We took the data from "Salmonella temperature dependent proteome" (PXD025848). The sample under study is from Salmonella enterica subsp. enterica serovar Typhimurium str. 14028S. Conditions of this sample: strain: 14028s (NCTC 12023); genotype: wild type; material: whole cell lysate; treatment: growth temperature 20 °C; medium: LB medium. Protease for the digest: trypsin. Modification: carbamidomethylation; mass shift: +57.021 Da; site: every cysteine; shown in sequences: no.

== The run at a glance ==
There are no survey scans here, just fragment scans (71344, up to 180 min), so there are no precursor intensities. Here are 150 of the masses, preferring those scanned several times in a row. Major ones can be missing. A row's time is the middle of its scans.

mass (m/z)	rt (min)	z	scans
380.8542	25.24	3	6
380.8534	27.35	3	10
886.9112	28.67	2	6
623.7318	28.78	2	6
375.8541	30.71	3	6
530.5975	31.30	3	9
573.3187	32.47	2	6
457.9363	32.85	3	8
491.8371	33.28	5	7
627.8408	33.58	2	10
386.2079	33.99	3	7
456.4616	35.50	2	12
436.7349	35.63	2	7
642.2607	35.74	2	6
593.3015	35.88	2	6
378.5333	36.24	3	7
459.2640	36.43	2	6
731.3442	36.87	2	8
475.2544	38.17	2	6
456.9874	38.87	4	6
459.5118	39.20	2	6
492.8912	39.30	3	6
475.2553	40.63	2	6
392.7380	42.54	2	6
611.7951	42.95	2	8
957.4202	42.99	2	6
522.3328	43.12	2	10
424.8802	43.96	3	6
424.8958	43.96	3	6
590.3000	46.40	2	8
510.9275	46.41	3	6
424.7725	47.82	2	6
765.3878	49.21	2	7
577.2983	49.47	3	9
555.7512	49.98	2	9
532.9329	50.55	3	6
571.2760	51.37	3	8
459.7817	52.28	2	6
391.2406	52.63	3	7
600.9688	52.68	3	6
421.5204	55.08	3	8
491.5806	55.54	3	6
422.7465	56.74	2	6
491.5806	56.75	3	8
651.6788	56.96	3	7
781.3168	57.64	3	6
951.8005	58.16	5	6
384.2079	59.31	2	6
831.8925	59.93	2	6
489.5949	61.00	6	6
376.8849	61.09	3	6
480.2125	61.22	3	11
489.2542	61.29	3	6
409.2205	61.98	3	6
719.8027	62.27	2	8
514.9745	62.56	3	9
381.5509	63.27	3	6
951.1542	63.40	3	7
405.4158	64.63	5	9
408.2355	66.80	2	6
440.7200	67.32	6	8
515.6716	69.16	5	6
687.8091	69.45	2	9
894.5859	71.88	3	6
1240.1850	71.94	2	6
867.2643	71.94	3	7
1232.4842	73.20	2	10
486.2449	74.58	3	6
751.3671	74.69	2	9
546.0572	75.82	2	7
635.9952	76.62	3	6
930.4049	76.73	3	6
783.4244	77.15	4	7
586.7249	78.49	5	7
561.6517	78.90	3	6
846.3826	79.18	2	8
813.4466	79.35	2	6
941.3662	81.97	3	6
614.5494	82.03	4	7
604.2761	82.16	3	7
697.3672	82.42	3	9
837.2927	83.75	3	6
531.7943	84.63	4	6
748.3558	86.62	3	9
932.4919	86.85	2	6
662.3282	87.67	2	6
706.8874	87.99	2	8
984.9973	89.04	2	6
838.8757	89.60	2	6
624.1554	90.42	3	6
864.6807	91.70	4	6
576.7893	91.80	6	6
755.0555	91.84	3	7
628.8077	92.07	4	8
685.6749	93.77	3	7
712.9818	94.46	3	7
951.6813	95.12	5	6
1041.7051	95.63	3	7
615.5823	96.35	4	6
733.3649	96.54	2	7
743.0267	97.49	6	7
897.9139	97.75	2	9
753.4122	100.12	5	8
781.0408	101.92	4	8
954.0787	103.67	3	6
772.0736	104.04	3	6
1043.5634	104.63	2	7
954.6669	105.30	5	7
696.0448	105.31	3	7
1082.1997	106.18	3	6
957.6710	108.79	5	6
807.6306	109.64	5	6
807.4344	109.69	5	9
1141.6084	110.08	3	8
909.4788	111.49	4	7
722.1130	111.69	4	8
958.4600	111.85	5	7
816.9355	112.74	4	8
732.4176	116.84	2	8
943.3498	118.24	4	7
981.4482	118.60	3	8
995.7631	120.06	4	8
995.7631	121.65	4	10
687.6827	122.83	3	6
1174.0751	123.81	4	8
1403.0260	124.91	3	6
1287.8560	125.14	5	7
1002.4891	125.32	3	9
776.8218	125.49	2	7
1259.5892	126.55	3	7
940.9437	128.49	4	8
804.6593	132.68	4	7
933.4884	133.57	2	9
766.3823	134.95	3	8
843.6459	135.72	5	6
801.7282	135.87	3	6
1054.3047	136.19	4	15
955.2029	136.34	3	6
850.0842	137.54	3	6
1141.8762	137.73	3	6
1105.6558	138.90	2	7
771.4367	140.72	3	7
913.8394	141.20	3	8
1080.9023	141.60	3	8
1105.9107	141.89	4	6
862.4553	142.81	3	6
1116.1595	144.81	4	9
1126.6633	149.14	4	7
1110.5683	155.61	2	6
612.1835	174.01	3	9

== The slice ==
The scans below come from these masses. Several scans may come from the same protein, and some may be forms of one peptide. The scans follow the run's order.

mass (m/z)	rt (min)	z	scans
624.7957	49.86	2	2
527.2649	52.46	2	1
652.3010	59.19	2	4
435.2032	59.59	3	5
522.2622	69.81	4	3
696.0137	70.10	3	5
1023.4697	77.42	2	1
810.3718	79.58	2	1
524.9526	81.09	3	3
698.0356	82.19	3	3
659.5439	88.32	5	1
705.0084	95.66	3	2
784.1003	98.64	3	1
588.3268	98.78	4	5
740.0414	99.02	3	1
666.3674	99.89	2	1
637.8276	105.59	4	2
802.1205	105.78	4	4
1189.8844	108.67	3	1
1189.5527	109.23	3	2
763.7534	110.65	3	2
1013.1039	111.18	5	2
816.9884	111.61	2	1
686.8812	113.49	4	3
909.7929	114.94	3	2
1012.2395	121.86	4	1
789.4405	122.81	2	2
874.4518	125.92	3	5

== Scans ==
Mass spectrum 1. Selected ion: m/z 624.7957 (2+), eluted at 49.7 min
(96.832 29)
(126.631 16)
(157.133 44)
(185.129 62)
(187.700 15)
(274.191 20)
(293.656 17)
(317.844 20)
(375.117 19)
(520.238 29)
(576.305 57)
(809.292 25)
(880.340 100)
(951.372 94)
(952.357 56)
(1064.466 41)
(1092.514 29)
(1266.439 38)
Sequence: IAIAACEQCGR [99%]
Protein: Ribosomal RNA small subunit methyltransferase E (yggJ, A0A0F6B6J7)
Fragment matches: 880.340 -> y7, 951.372 -> y8, 185.129 -> b2, 157.133 -> a2, 1064.466 -> y9, 520.238 -> y4, 809.292 -> y6

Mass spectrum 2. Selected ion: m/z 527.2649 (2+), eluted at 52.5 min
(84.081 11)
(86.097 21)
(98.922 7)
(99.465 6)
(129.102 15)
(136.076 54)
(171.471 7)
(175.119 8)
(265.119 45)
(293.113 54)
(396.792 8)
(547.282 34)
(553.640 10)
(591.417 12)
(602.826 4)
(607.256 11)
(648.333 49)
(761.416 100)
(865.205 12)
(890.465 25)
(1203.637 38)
Sequence: YELTATEAR [99%]
Protein: UPF0502 protein YceH (yceH, Q7CQR2)
Fragment matches: 761.416 -> y7, 293.113 -> b2, 136.076 -> immonium Y, 648.333 -> y6, 265.119 -> a2, 547.282 -> y5, 890.465 -> y8, 86.097 -> immonium L/I, 175.119 -> y1

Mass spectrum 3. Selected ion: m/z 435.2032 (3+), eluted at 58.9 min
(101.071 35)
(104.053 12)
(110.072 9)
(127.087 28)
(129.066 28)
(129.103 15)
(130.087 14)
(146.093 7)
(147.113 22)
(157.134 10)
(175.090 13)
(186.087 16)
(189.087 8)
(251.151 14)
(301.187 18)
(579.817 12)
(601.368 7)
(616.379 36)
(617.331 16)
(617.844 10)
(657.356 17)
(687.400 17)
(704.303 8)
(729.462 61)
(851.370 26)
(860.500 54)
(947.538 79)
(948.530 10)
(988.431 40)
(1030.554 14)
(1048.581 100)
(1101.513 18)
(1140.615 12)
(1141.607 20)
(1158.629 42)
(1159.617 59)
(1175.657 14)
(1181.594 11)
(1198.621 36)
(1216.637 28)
Sequence: AMLHFCENPGK [99%]
Protein: Aerobic respiration control protein ArcA (arcA, A0A0F6BBE4)
Fragment matches: 988.431 -> y8, 851.370 -> y7, 147.113 -> y1, 1101.513 -> y9, 301.187 -> y3, 129.103 -> y1-18, 130.087 -> y1-17, 175.090 -> a2, 104.053 -> immonium M, 110.072 -> immonium H, 704.303 -> y6
Another precursor seems to contribute: AGQTSMIARLEK [z=3] - 129.066 -> b2, 616.379 -> y5, 729.462 -> y6, 860.500 -> y7, 947.538 -> y8, 1048.581 -> y9

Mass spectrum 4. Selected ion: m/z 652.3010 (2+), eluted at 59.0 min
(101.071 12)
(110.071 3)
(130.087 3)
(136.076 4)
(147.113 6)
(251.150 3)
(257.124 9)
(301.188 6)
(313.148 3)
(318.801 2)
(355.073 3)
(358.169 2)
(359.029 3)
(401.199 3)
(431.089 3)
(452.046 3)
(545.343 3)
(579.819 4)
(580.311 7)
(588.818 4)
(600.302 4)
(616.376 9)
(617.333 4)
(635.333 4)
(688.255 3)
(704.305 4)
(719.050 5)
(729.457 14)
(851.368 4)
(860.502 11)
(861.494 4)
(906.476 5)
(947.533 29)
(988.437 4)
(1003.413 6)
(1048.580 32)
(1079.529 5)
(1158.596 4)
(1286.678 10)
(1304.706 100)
Same neutral mass as scan 3, in a different charge state and at about the same time. The peaks in common include that scan's y1, y3, y6, y7 and y8.
Sequence: AMLHFCENPGK [90%]
Protein: Aerobic respiration control protein ArcA (arcA, A0A0F6BBE4)
Fragment matches: 147.113 -> y1, 301.188 -> y3, 1003.413 -> b8, 988.437 -> y8, 851.368 -> y7, 704.305 -> y6, 600.302 -> b5, 130.087 -> y1-17, 110.071 -> immonium H
Another precursor seems to contribute: AGQTSMIARLEK [z=2] - 257.124 -> b3, 545.343 -> y4, 616.376 -> y5, 860.502 -> y7, 947.533 -> y8, 1048.580 -> y9, 1158.596 -> b11

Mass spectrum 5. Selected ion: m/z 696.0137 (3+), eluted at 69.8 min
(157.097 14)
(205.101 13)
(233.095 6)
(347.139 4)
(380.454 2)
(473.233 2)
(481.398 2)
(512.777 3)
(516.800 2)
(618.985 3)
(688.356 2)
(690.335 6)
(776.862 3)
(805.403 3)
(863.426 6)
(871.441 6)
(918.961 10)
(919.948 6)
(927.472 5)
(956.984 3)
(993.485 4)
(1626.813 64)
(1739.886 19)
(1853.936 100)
Sequence: TMNLGTVSEERRSVESYK [60%]
Protein: Aerobic respiration control protein ArcA (arcA, A0A0F6BBE4), if the peptide is right
Fragment matches: 1853.936 -> y16, 1626.813 -> y14, 1739.886 -> y15, 205.101 -> a2, 918.961 -> y16-17^2, 690.335 -> precursor-17^3, 233.095 -> b2, 927.472 -> y16^2, 347.139 -> b3, 512.777 -> y8^2, 805.403 -> y14-17^2

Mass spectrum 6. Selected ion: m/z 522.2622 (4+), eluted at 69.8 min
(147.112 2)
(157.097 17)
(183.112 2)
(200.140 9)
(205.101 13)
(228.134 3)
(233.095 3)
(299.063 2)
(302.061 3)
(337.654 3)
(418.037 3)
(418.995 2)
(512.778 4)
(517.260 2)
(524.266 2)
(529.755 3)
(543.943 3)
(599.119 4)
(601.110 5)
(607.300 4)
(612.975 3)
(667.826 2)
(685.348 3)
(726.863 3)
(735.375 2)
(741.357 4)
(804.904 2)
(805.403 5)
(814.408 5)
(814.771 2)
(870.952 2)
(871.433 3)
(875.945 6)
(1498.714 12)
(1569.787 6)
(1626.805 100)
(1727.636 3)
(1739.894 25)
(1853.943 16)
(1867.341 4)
Sequence: TMNLGTVSEERRSVESYK [90%]
Protein: Aerobic respiration control protein ArcA (arcA, A0A0F6BBE4)
Fragment matches: 1626.805 -> y14, 1739.894 -> y15, 1853.943 -> y16, 205.101 -> a2, 200.140 -> int. NL-28, 1569.787 -> y13, 805.403 -> y14-17^2, 607.300 -> y5-18, 512.778 -> y8^2, 233.095 -> b2, 228.134 -> int. NL, 804.904 -> y14-18^2, 147.112 -> y1

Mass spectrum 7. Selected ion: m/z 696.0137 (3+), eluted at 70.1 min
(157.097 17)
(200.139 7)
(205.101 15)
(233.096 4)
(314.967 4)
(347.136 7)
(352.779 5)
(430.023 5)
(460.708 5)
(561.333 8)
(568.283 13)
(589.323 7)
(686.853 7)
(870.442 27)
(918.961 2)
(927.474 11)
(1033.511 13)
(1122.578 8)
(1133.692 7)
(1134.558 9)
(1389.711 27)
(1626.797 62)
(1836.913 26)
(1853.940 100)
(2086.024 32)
The same neutral mass as scan 6, in a different charge state and at about the same time. Recurring here: that scan's b2, y14 and y16.
Sequence: TMNLGTVSEERRSVESYK [60%]
Protein: Aerobic respiration control protein ArcA (arcA, A0A0F6BBE4), if the peptide is right
Fragment matches: 1853.940 -> y16, 1626.797 -> y14, 2086.024 -> precursor, 870.442 -> y15^2, 1836.913 -> y16-17, 205.101 -> a2, 927.474 -> y16^2, 347.136 -> b3, 233.096 -> b2, 918.961 -> y16-17^2

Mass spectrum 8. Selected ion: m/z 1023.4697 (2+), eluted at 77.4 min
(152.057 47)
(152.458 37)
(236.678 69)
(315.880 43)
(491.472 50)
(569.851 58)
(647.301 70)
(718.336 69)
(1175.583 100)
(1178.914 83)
Sequence: YTEADQYGSTVIAGEDAQK [60%]
Protein: Putative HNH nuclease YajD (yajD, P0A1S8), if the peptide is right
Fragment matches: 1175.583 -> y12, 647.301 -> y6, 718.336 -> y7

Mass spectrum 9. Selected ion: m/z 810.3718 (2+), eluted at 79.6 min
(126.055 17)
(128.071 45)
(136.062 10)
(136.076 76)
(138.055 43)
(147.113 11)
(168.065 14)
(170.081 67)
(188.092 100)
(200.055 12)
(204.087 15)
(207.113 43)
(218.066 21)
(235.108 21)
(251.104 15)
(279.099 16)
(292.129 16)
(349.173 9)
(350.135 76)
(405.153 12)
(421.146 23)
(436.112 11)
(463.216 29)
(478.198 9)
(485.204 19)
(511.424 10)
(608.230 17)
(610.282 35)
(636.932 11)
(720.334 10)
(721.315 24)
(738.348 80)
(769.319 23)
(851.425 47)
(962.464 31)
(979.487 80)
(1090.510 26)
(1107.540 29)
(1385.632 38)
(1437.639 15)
Sequence: YADYQQIQFNSDK [99%]
Protein: Glucans biosynthesis protein G (mdoG, P67557)
Fragment matches: 979.487 -> y8, 738.348 -> y6, 350.135 -> b3, 136.076 -> immonium Y, 851.425 -> y7, 207.113 -> a2, 1385.632 -> y11, 610.282 -> y5, 962.464 -> y8-17, 463.216 -> y4, 1107.540 -> y9, 1090.510 -> y9-17, 721.315 -> y6-17, 769.319 -> b6, 235.108 -> b2, 279.099 -> int. DY, 292.129 -> int. YQ, 251.104 -> int. DY-28, 147.113 -> y1, 720.334 -> y6-18, 349.173 -> y3

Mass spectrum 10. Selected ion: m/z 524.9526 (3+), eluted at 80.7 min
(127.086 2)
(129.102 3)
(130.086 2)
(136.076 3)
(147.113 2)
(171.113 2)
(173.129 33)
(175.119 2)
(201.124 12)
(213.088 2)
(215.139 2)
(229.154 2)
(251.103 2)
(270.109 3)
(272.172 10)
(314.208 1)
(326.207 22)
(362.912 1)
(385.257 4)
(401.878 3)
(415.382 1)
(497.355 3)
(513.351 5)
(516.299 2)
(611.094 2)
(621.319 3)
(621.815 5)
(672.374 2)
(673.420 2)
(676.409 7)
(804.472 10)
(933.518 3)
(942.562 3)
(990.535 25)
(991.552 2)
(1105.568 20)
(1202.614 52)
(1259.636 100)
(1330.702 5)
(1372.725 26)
Sequence: SLIGPDGEQYKLPR [99%]
Protein: Aerobic respiration control protein ArcA (arcA, A0A0F6BBE4)
Fragment matches: 1259.636 -> y11, 1202.614 -> y10, 173.129 -> a2, 1372.725 -> y12, 990.535 -> y8, 1105.568 -> y9, 201.124 -> b2, 272.172 -> y2, 804.472 -> y6, 676.409 -> y5, 621.815 -> y11-17^2, 513.351 -> y4, 385.257 -> y3, 270.109 -> int. GPD, 621.319 -> y11-18^2, 136.076 -> immonium Y, 933.518 -> y7, 213.088 -> int. PD, 175.119 -> y1, 171.113 -> int. IG, 314.208 -> b3

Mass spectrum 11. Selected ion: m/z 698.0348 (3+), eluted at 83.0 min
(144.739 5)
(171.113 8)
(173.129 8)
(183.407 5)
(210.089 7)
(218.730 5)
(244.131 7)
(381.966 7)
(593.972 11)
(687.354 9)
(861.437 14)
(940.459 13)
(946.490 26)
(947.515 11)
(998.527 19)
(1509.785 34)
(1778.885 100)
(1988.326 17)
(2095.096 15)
Sequence: SLIGPDGEQYKLPRSEFR [60%]
Protein: Aerobic respiration control protein ArcA (arcA, A0A0F6BBE4), if the peptide is right
Fragment matches: 1778.885 -> y15, 1509.785 -> y12, 946.490 -> y16^2, 861.437 -> y14^2, 171.113 -> int. IG, 173.129 -> a2

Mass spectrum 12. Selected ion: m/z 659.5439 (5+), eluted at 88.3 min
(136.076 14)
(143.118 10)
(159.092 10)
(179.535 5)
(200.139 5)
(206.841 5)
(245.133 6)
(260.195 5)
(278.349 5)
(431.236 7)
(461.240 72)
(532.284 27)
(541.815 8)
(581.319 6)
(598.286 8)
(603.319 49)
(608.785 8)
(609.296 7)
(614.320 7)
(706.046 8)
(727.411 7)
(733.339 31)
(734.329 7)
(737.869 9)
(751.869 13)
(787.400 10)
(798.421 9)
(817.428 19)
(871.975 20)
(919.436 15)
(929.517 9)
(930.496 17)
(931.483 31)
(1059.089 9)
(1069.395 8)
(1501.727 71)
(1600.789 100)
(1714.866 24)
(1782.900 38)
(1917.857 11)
Sequence: no reliable match

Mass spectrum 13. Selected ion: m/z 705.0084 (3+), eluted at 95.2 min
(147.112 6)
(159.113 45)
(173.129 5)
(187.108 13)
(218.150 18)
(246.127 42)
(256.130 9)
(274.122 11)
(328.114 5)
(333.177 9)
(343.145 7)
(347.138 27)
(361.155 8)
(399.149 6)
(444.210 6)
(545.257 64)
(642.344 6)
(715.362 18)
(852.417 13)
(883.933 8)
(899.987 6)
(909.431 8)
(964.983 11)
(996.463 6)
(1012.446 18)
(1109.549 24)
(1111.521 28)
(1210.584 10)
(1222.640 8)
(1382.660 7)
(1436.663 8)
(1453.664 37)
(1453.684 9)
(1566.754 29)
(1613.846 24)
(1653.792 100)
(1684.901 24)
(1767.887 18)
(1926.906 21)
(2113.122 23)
Sequence: SVCISINEVVCHGIPDDAK [99%]
Protein: Methionine aminopeptidase (map, P0A1X6)
Fragment matches: 1653.792 -> y15, 545.257 -> y5, 159.113 -> a2, 246.127 -> int. CI-28, 1453.664 -> y13, 1566.754 -> y14, 1111.521 -> y10, 347.138 -> b3, 1926.906 -> y17, 218.150 -> y2, 715.362 -> y7, 1012.446 -> y9, 187.108 -> b2, 852.417 -> y8, 274.122 -> int. CI, 1210.584 -> y11, 333.177 -> y3, 361.155 -> int. CIS, 883.933 -> y16^2, 1436.663 -> y13-17, 343.145 -> int. CIS-18, 147.112 -> y1, 444.210 -> int. SINE, 399.149 -> int. PDDA, 328.114 -> int. PDD

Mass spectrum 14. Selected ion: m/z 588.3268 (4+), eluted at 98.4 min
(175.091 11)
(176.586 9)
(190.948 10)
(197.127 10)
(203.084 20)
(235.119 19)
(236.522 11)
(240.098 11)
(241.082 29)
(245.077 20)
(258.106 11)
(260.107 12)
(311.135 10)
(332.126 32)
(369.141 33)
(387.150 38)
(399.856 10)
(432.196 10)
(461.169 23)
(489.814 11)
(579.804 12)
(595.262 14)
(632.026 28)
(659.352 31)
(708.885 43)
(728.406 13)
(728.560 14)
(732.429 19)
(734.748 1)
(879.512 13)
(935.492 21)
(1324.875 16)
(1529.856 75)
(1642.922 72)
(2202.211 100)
Sequence: MQTPHILIVEDELVTRNTLK [90%]
Protein: Aerobic respiration control protein ArcA (arcA, A0A0F6BBE4)
Fragment matches: 2202.211 -> y19-17, 1529.856 -> y13, 1642.922 -> y14, 708.885 -> y12^2, 659.352 -> y11^2, 245.077 -> int. ED, 235.119 -> int. PH, 732.429 -> y6, 595.262 -> b5, 260.107 -> b2

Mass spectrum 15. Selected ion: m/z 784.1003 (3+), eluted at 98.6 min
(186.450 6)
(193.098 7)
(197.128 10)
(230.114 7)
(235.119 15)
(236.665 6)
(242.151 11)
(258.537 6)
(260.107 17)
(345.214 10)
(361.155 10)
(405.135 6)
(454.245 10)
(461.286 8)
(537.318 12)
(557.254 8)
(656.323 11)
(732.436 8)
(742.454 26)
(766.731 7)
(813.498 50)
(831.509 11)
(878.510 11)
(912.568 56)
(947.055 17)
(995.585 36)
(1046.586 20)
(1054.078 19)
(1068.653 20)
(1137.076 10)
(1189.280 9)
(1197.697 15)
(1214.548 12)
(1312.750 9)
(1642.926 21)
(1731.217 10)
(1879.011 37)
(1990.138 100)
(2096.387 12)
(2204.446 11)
Same neutral mass as scan 14, in a different charge state and at about the same time. Recurring here: scan 14's b2, y6 and y14.
Sequence: MQTPHILIVEDELVTRNTLK [90%]
Protein: Aerobic respiration control protein ArcA (arcA, A0A0F6BBE4)
Fragment matches: 1990.138 -> y17, 813.498 -> y7-18, 995.585 -> y17^2, 1642.926 -> y14, 947.055 -> y16^2, 260.107 -> b2, 235.119 -> int. PH, 537.318 -> y9^2, 831.509 -> y7, 878.510 -> y15^2, 361.155 -> b3, 461.286 -> int. PHIL, 732.436 -> y6, 230.114 -> int. QT

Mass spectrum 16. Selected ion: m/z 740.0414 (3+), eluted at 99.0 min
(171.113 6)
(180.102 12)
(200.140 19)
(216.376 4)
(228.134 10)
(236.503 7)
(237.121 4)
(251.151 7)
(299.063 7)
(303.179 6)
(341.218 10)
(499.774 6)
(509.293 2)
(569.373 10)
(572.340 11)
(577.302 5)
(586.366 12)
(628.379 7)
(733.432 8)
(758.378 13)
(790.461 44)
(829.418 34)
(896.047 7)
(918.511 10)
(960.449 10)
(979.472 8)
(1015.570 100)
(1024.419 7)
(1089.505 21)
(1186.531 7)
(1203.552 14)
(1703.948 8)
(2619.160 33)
Sequence: HLAVSSYAMENPQGFGLLQR [99%]
Protein: Glucans biosynthesis protein G (mdoG, P67557)
Fragment matches: 1015.570 -> y9, 790.461 -> y7, 829.418 -> b8, 1089.505 -> b10, 1203.552 -> b11, 758.378 -> b7, 586.366 -> y5, 918.511 -> y8, 960.449 -> b9, 733.432 -> y6, 1186.531 -> b11-17, 251.151 -> b2, 499.774 -> y9-17^2, 171.113 -> int. AV, 303.179 -> y2, 577.302 -> b6-18

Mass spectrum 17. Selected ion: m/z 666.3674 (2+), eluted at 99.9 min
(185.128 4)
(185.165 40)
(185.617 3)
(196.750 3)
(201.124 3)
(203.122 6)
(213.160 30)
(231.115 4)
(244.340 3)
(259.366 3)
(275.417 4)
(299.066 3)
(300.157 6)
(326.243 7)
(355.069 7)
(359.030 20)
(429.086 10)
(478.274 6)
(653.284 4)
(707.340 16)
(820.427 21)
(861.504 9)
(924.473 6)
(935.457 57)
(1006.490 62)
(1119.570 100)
Sequence: VILADINDSMLK [99%]
Protein: Ubiquinone/menaquinone biosynthesis C-methyltransferase UbiE (ubiE, P0A2K5)
Fragment matches: 1119.570 -> y10, 1006.490 -> y9, 935.457 -> y8, 185.165 -> a2, 213.160 -> b2, 820.427 -> y7, 707.340 -> y6, 326.243 -> b3, 924.473 -> b9-17, 478.274 -> y4, 300.157 -> int. LAD, 185.128 -> int. LA

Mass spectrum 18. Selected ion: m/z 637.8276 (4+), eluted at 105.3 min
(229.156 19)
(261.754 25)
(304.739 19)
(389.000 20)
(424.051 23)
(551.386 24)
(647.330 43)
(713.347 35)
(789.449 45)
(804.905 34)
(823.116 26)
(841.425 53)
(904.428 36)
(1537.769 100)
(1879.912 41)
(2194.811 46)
Sequence: ELREQANVALMFLTGRDNEVDK [60%]
Protein: Aerobic respiration control protein ArcA (arcA, A0A0F6BBE4), if the peptide is right
Fragment matches: 1537.769 -> y13, 841.425 -> b7, 647.330 -> y11^2, 804.905 -> y14^2

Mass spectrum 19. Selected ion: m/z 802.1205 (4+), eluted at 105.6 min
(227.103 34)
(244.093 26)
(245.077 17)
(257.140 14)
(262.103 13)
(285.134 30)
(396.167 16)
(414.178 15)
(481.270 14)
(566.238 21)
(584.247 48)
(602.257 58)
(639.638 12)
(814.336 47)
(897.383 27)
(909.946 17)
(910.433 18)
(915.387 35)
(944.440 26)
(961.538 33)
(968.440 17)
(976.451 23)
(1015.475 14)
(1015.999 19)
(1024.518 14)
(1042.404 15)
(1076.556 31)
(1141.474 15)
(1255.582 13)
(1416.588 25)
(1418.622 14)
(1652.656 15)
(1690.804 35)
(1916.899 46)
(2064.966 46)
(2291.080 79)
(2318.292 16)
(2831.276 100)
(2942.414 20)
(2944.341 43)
Sequence: HFESTPDTPEIIATIHGEGYRFCGDLQD [90%]
Protein: Aerobic respiration control protein ArcA (arcA, A0A0F6BBE4)
Fragment matches: 2831.276 -> b25, 2291.080 -> y20, 602.257 -> b5, 584.247 -> b5-18, 814.336 -> b7, 2064.966 -> y18, 2944.341 -> b26, 915.387 -> b8, 227.103 -> int. PE, 285.134 -> b2, 897.383 -> b8-18, 944.440 -> b25^3, 244.093 -> y2-18, 1416.588 -> y12, 976.451 -> y17^2, 245.077 -> y2-17, 396.167 -> b3-18, 1141.474 -> b10, 414.178 -> b3, 257.140 -> a2, 262.103 -> y2

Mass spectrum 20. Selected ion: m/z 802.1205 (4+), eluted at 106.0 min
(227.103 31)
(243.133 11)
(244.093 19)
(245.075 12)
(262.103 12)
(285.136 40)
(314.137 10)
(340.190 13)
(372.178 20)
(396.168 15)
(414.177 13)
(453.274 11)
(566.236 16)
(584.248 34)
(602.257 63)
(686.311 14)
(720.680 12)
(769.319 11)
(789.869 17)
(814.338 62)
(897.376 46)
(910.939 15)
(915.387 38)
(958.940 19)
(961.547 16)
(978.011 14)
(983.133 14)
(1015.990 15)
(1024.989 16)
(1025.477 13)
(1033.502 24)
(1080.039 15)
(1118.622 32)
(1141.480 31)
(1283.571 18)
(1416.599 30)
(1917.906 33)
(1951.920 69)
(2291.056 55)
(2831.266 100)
Same precursor as scan 19 and at about the same time. The peaks in common include that scan's b5, b7, b8, b10, b25, y2, y12 and y20.
Sequence: HFESTPDTPEIIATIHGEGYRFCGDLQD [90%]
Protein: Aerobic respiration control protein ArcA (arcA, A0A0F6BBE4)
Fragment matches: 2831.266 -> b25, 1951.920 -> y17, 602.257 -> b5, 814.338 -> b7, 2291.056 -> y20, 897.376 -> b8-18, 285.136 -> b2, 915.387 -> b8, 584.248 -> b5-18, 227.103 -> int. PE, 1141.480 -> b10, 1416.599 -> y12, 244.093 -> y2-18, 396.168 -> b3-18, 414.177 -> b3, 340.190 -> int. PEI, 262.103 -> y2, 245.075 -> y2-17, 453.274 -> int. PEII, 243.133 -> int. EI, 314.137 -> int. TPD

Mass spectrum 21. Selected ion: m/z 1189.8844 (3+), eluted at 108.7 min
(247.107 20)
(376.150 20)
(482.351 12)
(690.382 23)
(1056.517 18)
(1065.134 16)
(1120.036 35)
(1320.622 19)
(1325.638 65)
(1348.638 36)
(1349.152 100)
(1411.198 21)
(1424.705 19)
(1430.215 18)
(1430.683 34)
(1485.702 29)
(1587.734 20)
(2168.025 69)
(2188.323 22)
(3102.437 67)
Sequence: YTEADQYGSTVIAGEDAQ(deam)KDVGEATYNPFADLK [35%]; else YTEADQ(deam)YGSTVIAGEDAQKDVGEATYNPFADLK [15%]; else YTEADQYGSTVIAGEDAQKDVGEATYNPFADLK picked at isotope +1 [5%]
A deamidated peptide is hard to tell from a heavier isotope of the unmodified one.
Protein: Putative HNH nuclease YajD (yajD, P0A1S8), if the peptide is right
Fragment matches under the best match: 1349.152 -> y26^2, 1325.638 -> y12, 1430.683 -> y27^2, 1485.702 -> y28-18^2, 690.382 -> y6, 1587.734 -> y30^2, 247.107 -> b2-18, 376.150 -> b3-18, 1424.705 -> y13, 1320.622 -> y25^2

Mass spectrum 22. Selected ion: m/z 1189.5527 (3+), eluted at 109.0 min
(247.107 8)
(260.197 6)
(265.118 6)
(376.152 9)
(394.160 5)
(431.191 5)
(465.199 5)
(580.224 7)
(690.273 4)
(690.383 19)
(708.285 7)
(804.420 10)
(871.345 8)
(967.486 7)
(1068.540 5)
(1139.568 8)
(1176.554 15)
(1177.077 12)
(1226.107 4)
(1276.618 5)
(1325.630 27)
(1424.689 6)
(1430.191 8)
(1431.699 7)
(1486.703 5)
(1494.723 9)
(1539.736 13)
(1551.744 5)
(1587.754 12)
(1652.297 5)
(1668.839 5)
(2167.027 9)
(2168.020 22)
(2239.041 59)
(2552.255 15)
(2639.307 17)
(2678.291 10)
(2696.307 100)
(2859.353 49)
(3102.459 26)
Sequence: YTEADQYGSTVIAGEDAQKDVGEATYNPFADLK [99%]
Protein: Putative HNH nuclease YajD (yajD, P0A1S8)
Fragment matches: 2696.307 -> y26, 2239.041 -> y21, 2859.353 -> y27, 1325.630 -> y12, 3102.459 -> y29, 2168.020 -> y20, 690.383 -> y6, 2639.307 -> y25, 1176.554 -> y22^2, 2552.255 -> y24, 1539.736 -> y14, 2678.291 -> y26-18, 804.420 -> y7, 376.152 -> b3-18, 1139.568 -> y10, 247.107 -> b2-18, 871.345 -> b7, 1430.191 -> y27^2, 967.486 -> y8, 580.224 -> b5, 708.285 -> b6, 1424.689 -> y13, 260.197 -> y2, 265.118 -> b2, 1276.618 -> y24^2, 1068.540 -> y9, 394.160 -> b3, 1551.744 -> y29^2, 465.199 -> b4, 431.191 -> int. PFAD, 1226.107 -> y23^2, 690.273 -> b6-18

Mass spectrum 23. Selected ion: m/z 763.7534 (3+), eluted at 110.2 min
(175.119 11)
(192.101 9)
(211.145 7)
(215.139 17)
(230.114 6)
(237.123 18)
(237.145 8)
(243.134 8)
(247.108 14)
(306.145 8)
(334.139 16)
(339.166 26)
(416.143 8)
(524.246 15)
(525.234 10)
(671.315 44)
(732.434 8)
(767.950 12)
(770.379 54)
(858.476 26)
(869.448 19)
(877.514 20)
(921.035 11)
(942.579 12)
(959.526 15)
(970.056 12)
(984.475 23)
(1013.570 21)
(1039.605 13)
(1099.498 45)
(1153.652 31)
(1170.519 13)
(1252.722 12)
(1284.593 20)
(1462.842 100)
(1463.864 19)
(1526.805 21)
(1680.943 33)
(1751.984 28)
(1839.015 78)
Sequence: YTSVSAFAPIVNPSRVPWGIK [90%]
Protein: S-formylglutathione hydrolase (fghA, A0A0F6B3R0)
Fragment matches: 1462.842 -> y13, 1839.015 -> y17, 1680.943 -> y15, 1153.652 -> y10, 1751.984 -> y16, 237.123 -> a2, 334.139 -> b3-18, 247.108 -> b2-18, 1039.605 -> y9, 1252.722 -> y11, 306.145 -> int. SAF

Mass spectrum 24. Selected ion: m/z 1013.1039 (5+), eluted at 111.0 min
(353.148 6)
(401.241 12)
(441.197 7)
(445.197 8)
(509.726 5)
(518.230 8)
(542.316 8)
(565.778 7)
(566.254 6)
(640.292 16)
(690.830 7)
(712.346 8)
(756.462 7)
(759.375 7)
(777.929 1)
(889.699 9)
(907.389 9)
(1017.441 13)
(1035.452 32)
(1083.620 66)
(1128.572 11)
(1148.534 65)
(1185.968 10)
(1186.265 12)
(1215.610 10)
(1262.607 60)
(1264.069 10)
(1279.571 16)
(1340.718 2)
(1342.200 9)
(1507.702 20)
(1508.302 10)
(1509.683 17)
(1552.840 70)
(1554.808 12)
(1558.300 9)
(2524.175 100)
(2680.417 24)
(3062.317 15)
Sequence: not identified

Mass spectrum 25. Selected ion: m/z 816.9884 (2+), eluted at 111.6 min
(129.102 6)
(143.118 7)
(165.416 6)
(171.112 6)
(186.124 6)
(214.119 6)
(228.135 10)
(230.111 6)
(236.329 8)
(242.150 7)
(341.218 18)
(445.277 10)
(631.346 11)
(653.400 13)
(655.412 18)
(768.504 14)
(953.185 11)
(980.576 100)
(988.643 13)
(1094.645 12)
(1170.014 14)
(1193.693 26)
Sequence: ILNVNVPDLPLAQVK [90%]
Protein: 5'/3'-nucleotidase SurE (surE, P66881)
Fragment matches: 980.576 -> y9, 1193.693 -> y11, 341.218 -> b3, 655.412 -> y6, 768.504 -> y7, 653.400 -> b6, 445.277 -> y4, 228.135 -> int. LN, 214.119 -> int. NV, 129.102 -> y1-18, 186.124 -> int. NV-28

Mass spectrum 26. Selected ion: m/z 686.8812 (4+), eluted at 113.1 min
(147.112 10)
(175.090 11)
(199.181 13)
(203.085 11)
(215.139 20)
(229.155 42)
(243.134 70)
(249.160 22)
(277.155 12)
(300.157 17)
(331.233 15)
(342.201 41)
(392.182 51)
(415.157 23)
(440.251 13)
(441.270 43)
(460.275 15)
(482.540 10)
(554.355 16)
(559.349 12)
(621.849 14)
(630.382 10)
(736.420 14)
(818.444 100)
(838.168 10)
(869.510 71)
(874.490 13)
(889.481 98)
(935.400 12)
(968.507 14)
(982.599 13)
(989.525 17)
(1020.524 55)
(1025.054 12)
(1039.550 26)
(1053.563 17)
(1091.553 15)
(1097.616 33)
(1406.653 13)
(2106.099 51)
Sequence: ILGLEIGADDYITKPFNPRELTIR [90%]
Protein: Aerobic respiration control protein ArcA (arcA, A0A0F6BBE4)
Fragment matches: 2106.099 -> y18, 989.525 -> y16^2, 1053.563 -> y18^2, 736.420 -> y12^2, 621.849 -> y10^2, 874.490 -> y14^2, 199.181 -> a2, 1025.054 -> y17^2
Another precursor seems to contribute: IEVVIANNDAMAMGAVEALK [z=3] - 147.112 -> y1, 243.134 -> b2, 331.233 -> y3, 342.201 -> b3, 441.270 -> b4, 460.275 -> y4, 554.355 -> b5, 559.349 -> y5, 630.382 -> y6, 818.444 -> y8, 889.481 -> y9, 968.507 -> b9, 1020.524 -> y10, 1091.553 -> y11

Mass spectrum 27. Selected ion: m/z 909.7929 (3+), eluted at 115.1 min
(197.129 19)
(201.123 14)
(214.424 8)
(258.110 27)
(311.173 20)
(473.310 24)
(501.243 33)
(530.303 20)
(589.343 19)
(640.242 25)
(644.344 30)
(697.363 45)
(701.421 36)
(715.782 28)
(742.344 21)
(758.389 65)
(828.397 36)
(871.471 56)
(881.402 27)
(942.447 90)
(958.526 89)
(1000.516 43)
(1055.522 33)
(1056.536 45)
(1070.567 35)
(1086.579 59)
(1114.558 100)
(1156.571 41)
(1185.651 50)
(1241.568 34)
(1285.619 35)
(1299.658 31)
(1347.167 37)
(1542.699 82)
Sequence: TNREPVMNLTEQEVQEQLDNLVK [99%]
Protein: UPF0502 protein YceH (yceH, Q7CQR2)
Fragment matches: 942.447 -> b8, 958.526 -> y8, 1542.699 -> b13, 1086.579 -> y9, 1185.651 -> y10, 697.363 -> b6, 1056.536 -> y18-18^2, 1156.571 -> b10, 828.397 -> b7, 701.421 -> y6, 1285.619 -> b11, 1055.522 -> b9, 501.243 -> b4, 258.110 -> int. EQ, 473.310 -> y4, 197.129 -> int. PV

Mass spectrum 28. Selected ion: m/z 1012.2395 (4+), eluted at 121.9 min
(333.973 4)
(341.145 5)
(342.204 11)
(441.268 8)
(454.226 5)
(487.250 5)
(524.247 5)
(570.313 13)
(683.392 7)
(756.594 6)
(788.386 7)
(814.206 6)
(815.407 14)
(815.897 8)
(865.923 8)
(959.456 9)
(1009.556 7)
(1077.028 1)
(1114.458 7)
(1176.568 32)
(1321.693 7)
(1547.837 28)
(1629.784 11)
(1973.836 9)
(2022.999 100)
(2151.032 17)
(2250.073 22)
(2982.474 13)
Sequence: VELVEIPTNDETNDNIVAYWTPDQLPEPGKEMNFK [90%]
Protein: Glucans biosynthesis protein G (mdoG, P67557)
Fragment matches: 1176.568 -> y10, 2250.073 -> y19, 2151.032 -> y18, 815.407 -> y14^2, 570.313 -> b5, 342.204 -> b3, 1629.784 -> y14, 441.268 -> b4, 865.923 -> y15^2, 683.392 -> b6, 788.386 -> y20^3, 454.226 -> int. PDQL, 341.145 -> int. PDQ

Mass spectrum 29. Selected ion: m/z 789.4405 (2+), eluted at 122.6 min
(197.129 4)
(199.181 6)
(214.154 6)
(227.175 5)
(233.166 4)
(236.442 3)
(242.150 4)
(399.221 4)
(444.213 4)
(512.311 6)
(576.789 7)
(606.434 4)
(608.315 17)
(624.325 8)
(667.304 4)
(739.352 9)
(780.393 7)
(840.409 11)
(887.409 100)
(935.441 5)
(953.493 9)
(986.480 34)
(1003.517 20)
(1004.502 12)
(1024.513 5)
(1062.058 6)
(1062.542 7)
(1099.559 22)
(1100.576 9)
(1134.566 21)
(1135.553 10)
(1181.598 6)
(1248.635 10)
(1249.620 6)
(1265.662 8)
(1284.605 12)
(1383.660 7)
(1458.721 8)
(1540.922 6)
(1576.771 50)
Sequence: LIGIDILTMPGVAGHA [90%]
Protein: UPF0301 protein YqgE (yqgE, Q8ZM51)
Fragment matches: 608.315 -> y7, 840.409 -> y9, 953.493 -> y10, 739.352 -> y8, 1181.598 -> y12, 512.311 -> b5, 199.181 -> a2, 227.175 -> b2

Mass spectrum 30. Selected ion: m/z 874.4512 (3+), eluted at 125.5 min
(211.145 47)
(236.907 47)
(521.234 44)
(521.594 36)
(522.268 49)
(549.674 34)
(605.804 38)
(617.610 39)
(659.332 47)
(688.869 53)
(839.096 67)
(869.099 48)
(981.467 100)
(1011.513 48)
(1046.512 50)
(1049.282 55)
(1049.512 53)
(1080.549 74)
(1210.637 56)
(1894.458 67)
Sequence: QSNLIRQPDGTIAFVVDFVGADMK [60%]
Protein: Glucans biosynthesis protein G (mdoG, P67557), if the peptide is right
Fragment matches: 981.467 -> y9, 1080.549 -> y10, 1210.637 -> b11, 688.869 -> b13-18^2, 521.234 -> y5, 605.804 -> b11^2

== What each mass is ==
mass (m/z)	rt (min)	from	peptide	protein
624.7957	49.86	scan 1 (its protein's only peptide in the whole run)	IAIAACEQCGR	yggJ (rests on one peptide)
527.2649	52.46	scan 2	YELTATEAR	yceH
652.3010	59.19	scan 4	AMLHFCENPGK	arcA
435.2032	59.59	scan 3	AMLHFCENPGK	arcA
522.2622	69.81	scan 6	TMNLGTVSEERRSVESYK	arcA
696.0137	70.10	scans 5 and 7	TMNLGTVSEERRSVESYK (uncertain)	arcA, if the peptide is right
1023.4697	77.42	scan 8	YTEADQYGSTVIAGEDAQK (uncertain)	yajD, if the peptide is right
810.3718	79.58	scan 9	YADYQQIQFNSDK	mdoG
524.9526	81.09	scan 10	SLIGPDGEQYKLPR	arcA
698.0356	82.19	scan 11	SLIGPDGEQYKLPRSEFR (uncertain)	arcA, if the peptide is right
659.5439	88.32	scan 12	no label	-
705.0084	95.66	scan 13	SVCISINEVVCHGIPDDAK	map
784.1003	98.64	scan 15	MQTPHILIVEDELVTRNTLK	arcA
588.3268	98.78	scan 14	MQTPHILIVEDELVTRNTLK	arcA
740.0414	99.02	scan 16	HLAVSSYAMENPQGFGLLQR	mdoG
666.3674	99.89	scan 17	VILADINDSMLK	ubiE
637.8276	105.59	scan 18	ELREQANVALMFLTGRDNEVDK (uncertain)	arcA, if the peptide is right
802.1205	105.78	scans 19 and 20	HFESTPDTPEIIATIHGEGYRFCGDLQD	arcA
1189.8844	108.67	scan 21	YTEADQYGSTVIAGEDAQ(deam)KDVGEATYNPFADLK (only a guess)	yajD, if the peptide is right
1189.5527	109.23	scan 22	YTEADQYGSTVIAGEDAQKDVGEATYNPFADLK	yajD
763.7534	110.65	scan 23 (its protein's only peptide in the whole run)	YTSVSAFAPIVNPSRVPWGIK	fghA (rests on one peptide)
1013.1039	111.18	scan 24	no label	-
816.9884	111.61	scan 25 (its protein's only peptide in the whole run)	ILNVNVPDLPLAQVK	surE (rests on one peptide)
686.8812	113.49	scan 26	ILGLEIGADDYITKPFNPRELTIR	arcA
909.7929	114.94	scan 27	TNREPVMNLTEQEVQEQLDNLVK	yceH
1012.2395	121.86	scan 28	VELVEIPTNDETNDNIVAYWTPDQLPEPGKEMNFK	mdoG
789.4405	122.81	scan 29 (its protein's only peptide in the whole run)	LIGIDILTMPGVAGHA	yqgE (rests on one peptide)
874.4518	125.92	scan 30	QSNLIRQPDGTIAFVVDFVGADMK (uncertain)	mdoG, if the peptide is right

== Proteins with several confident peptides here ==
- Scans 2 and 27: 2 peptides of UPF0502 protein YceH (yceH, Q7CQR2). These scans cover residues 3-11 and 42-64 of its 215 residues.
- Scans 3, 4, 6, 10, 14, 15, 19, 20 and 26: 6 peptides of Aerobic respiration control protein ArcA (arcA, A0A0F6BBE4). These scans cover residues 1-20, 90-113, 121-138, 150-163, 168-178 and 211-238 of its 238 residues. Scans 5, 7, 11 and 18 may belong here too.
- Scans 9, 16 and 28: 3 peptides of Glucans biosynthesis protein G (mdoG, P67557). These scans cover residues 56-68, 296-315 and 348-382 of its 511 residues. Scan 30 may belong here too.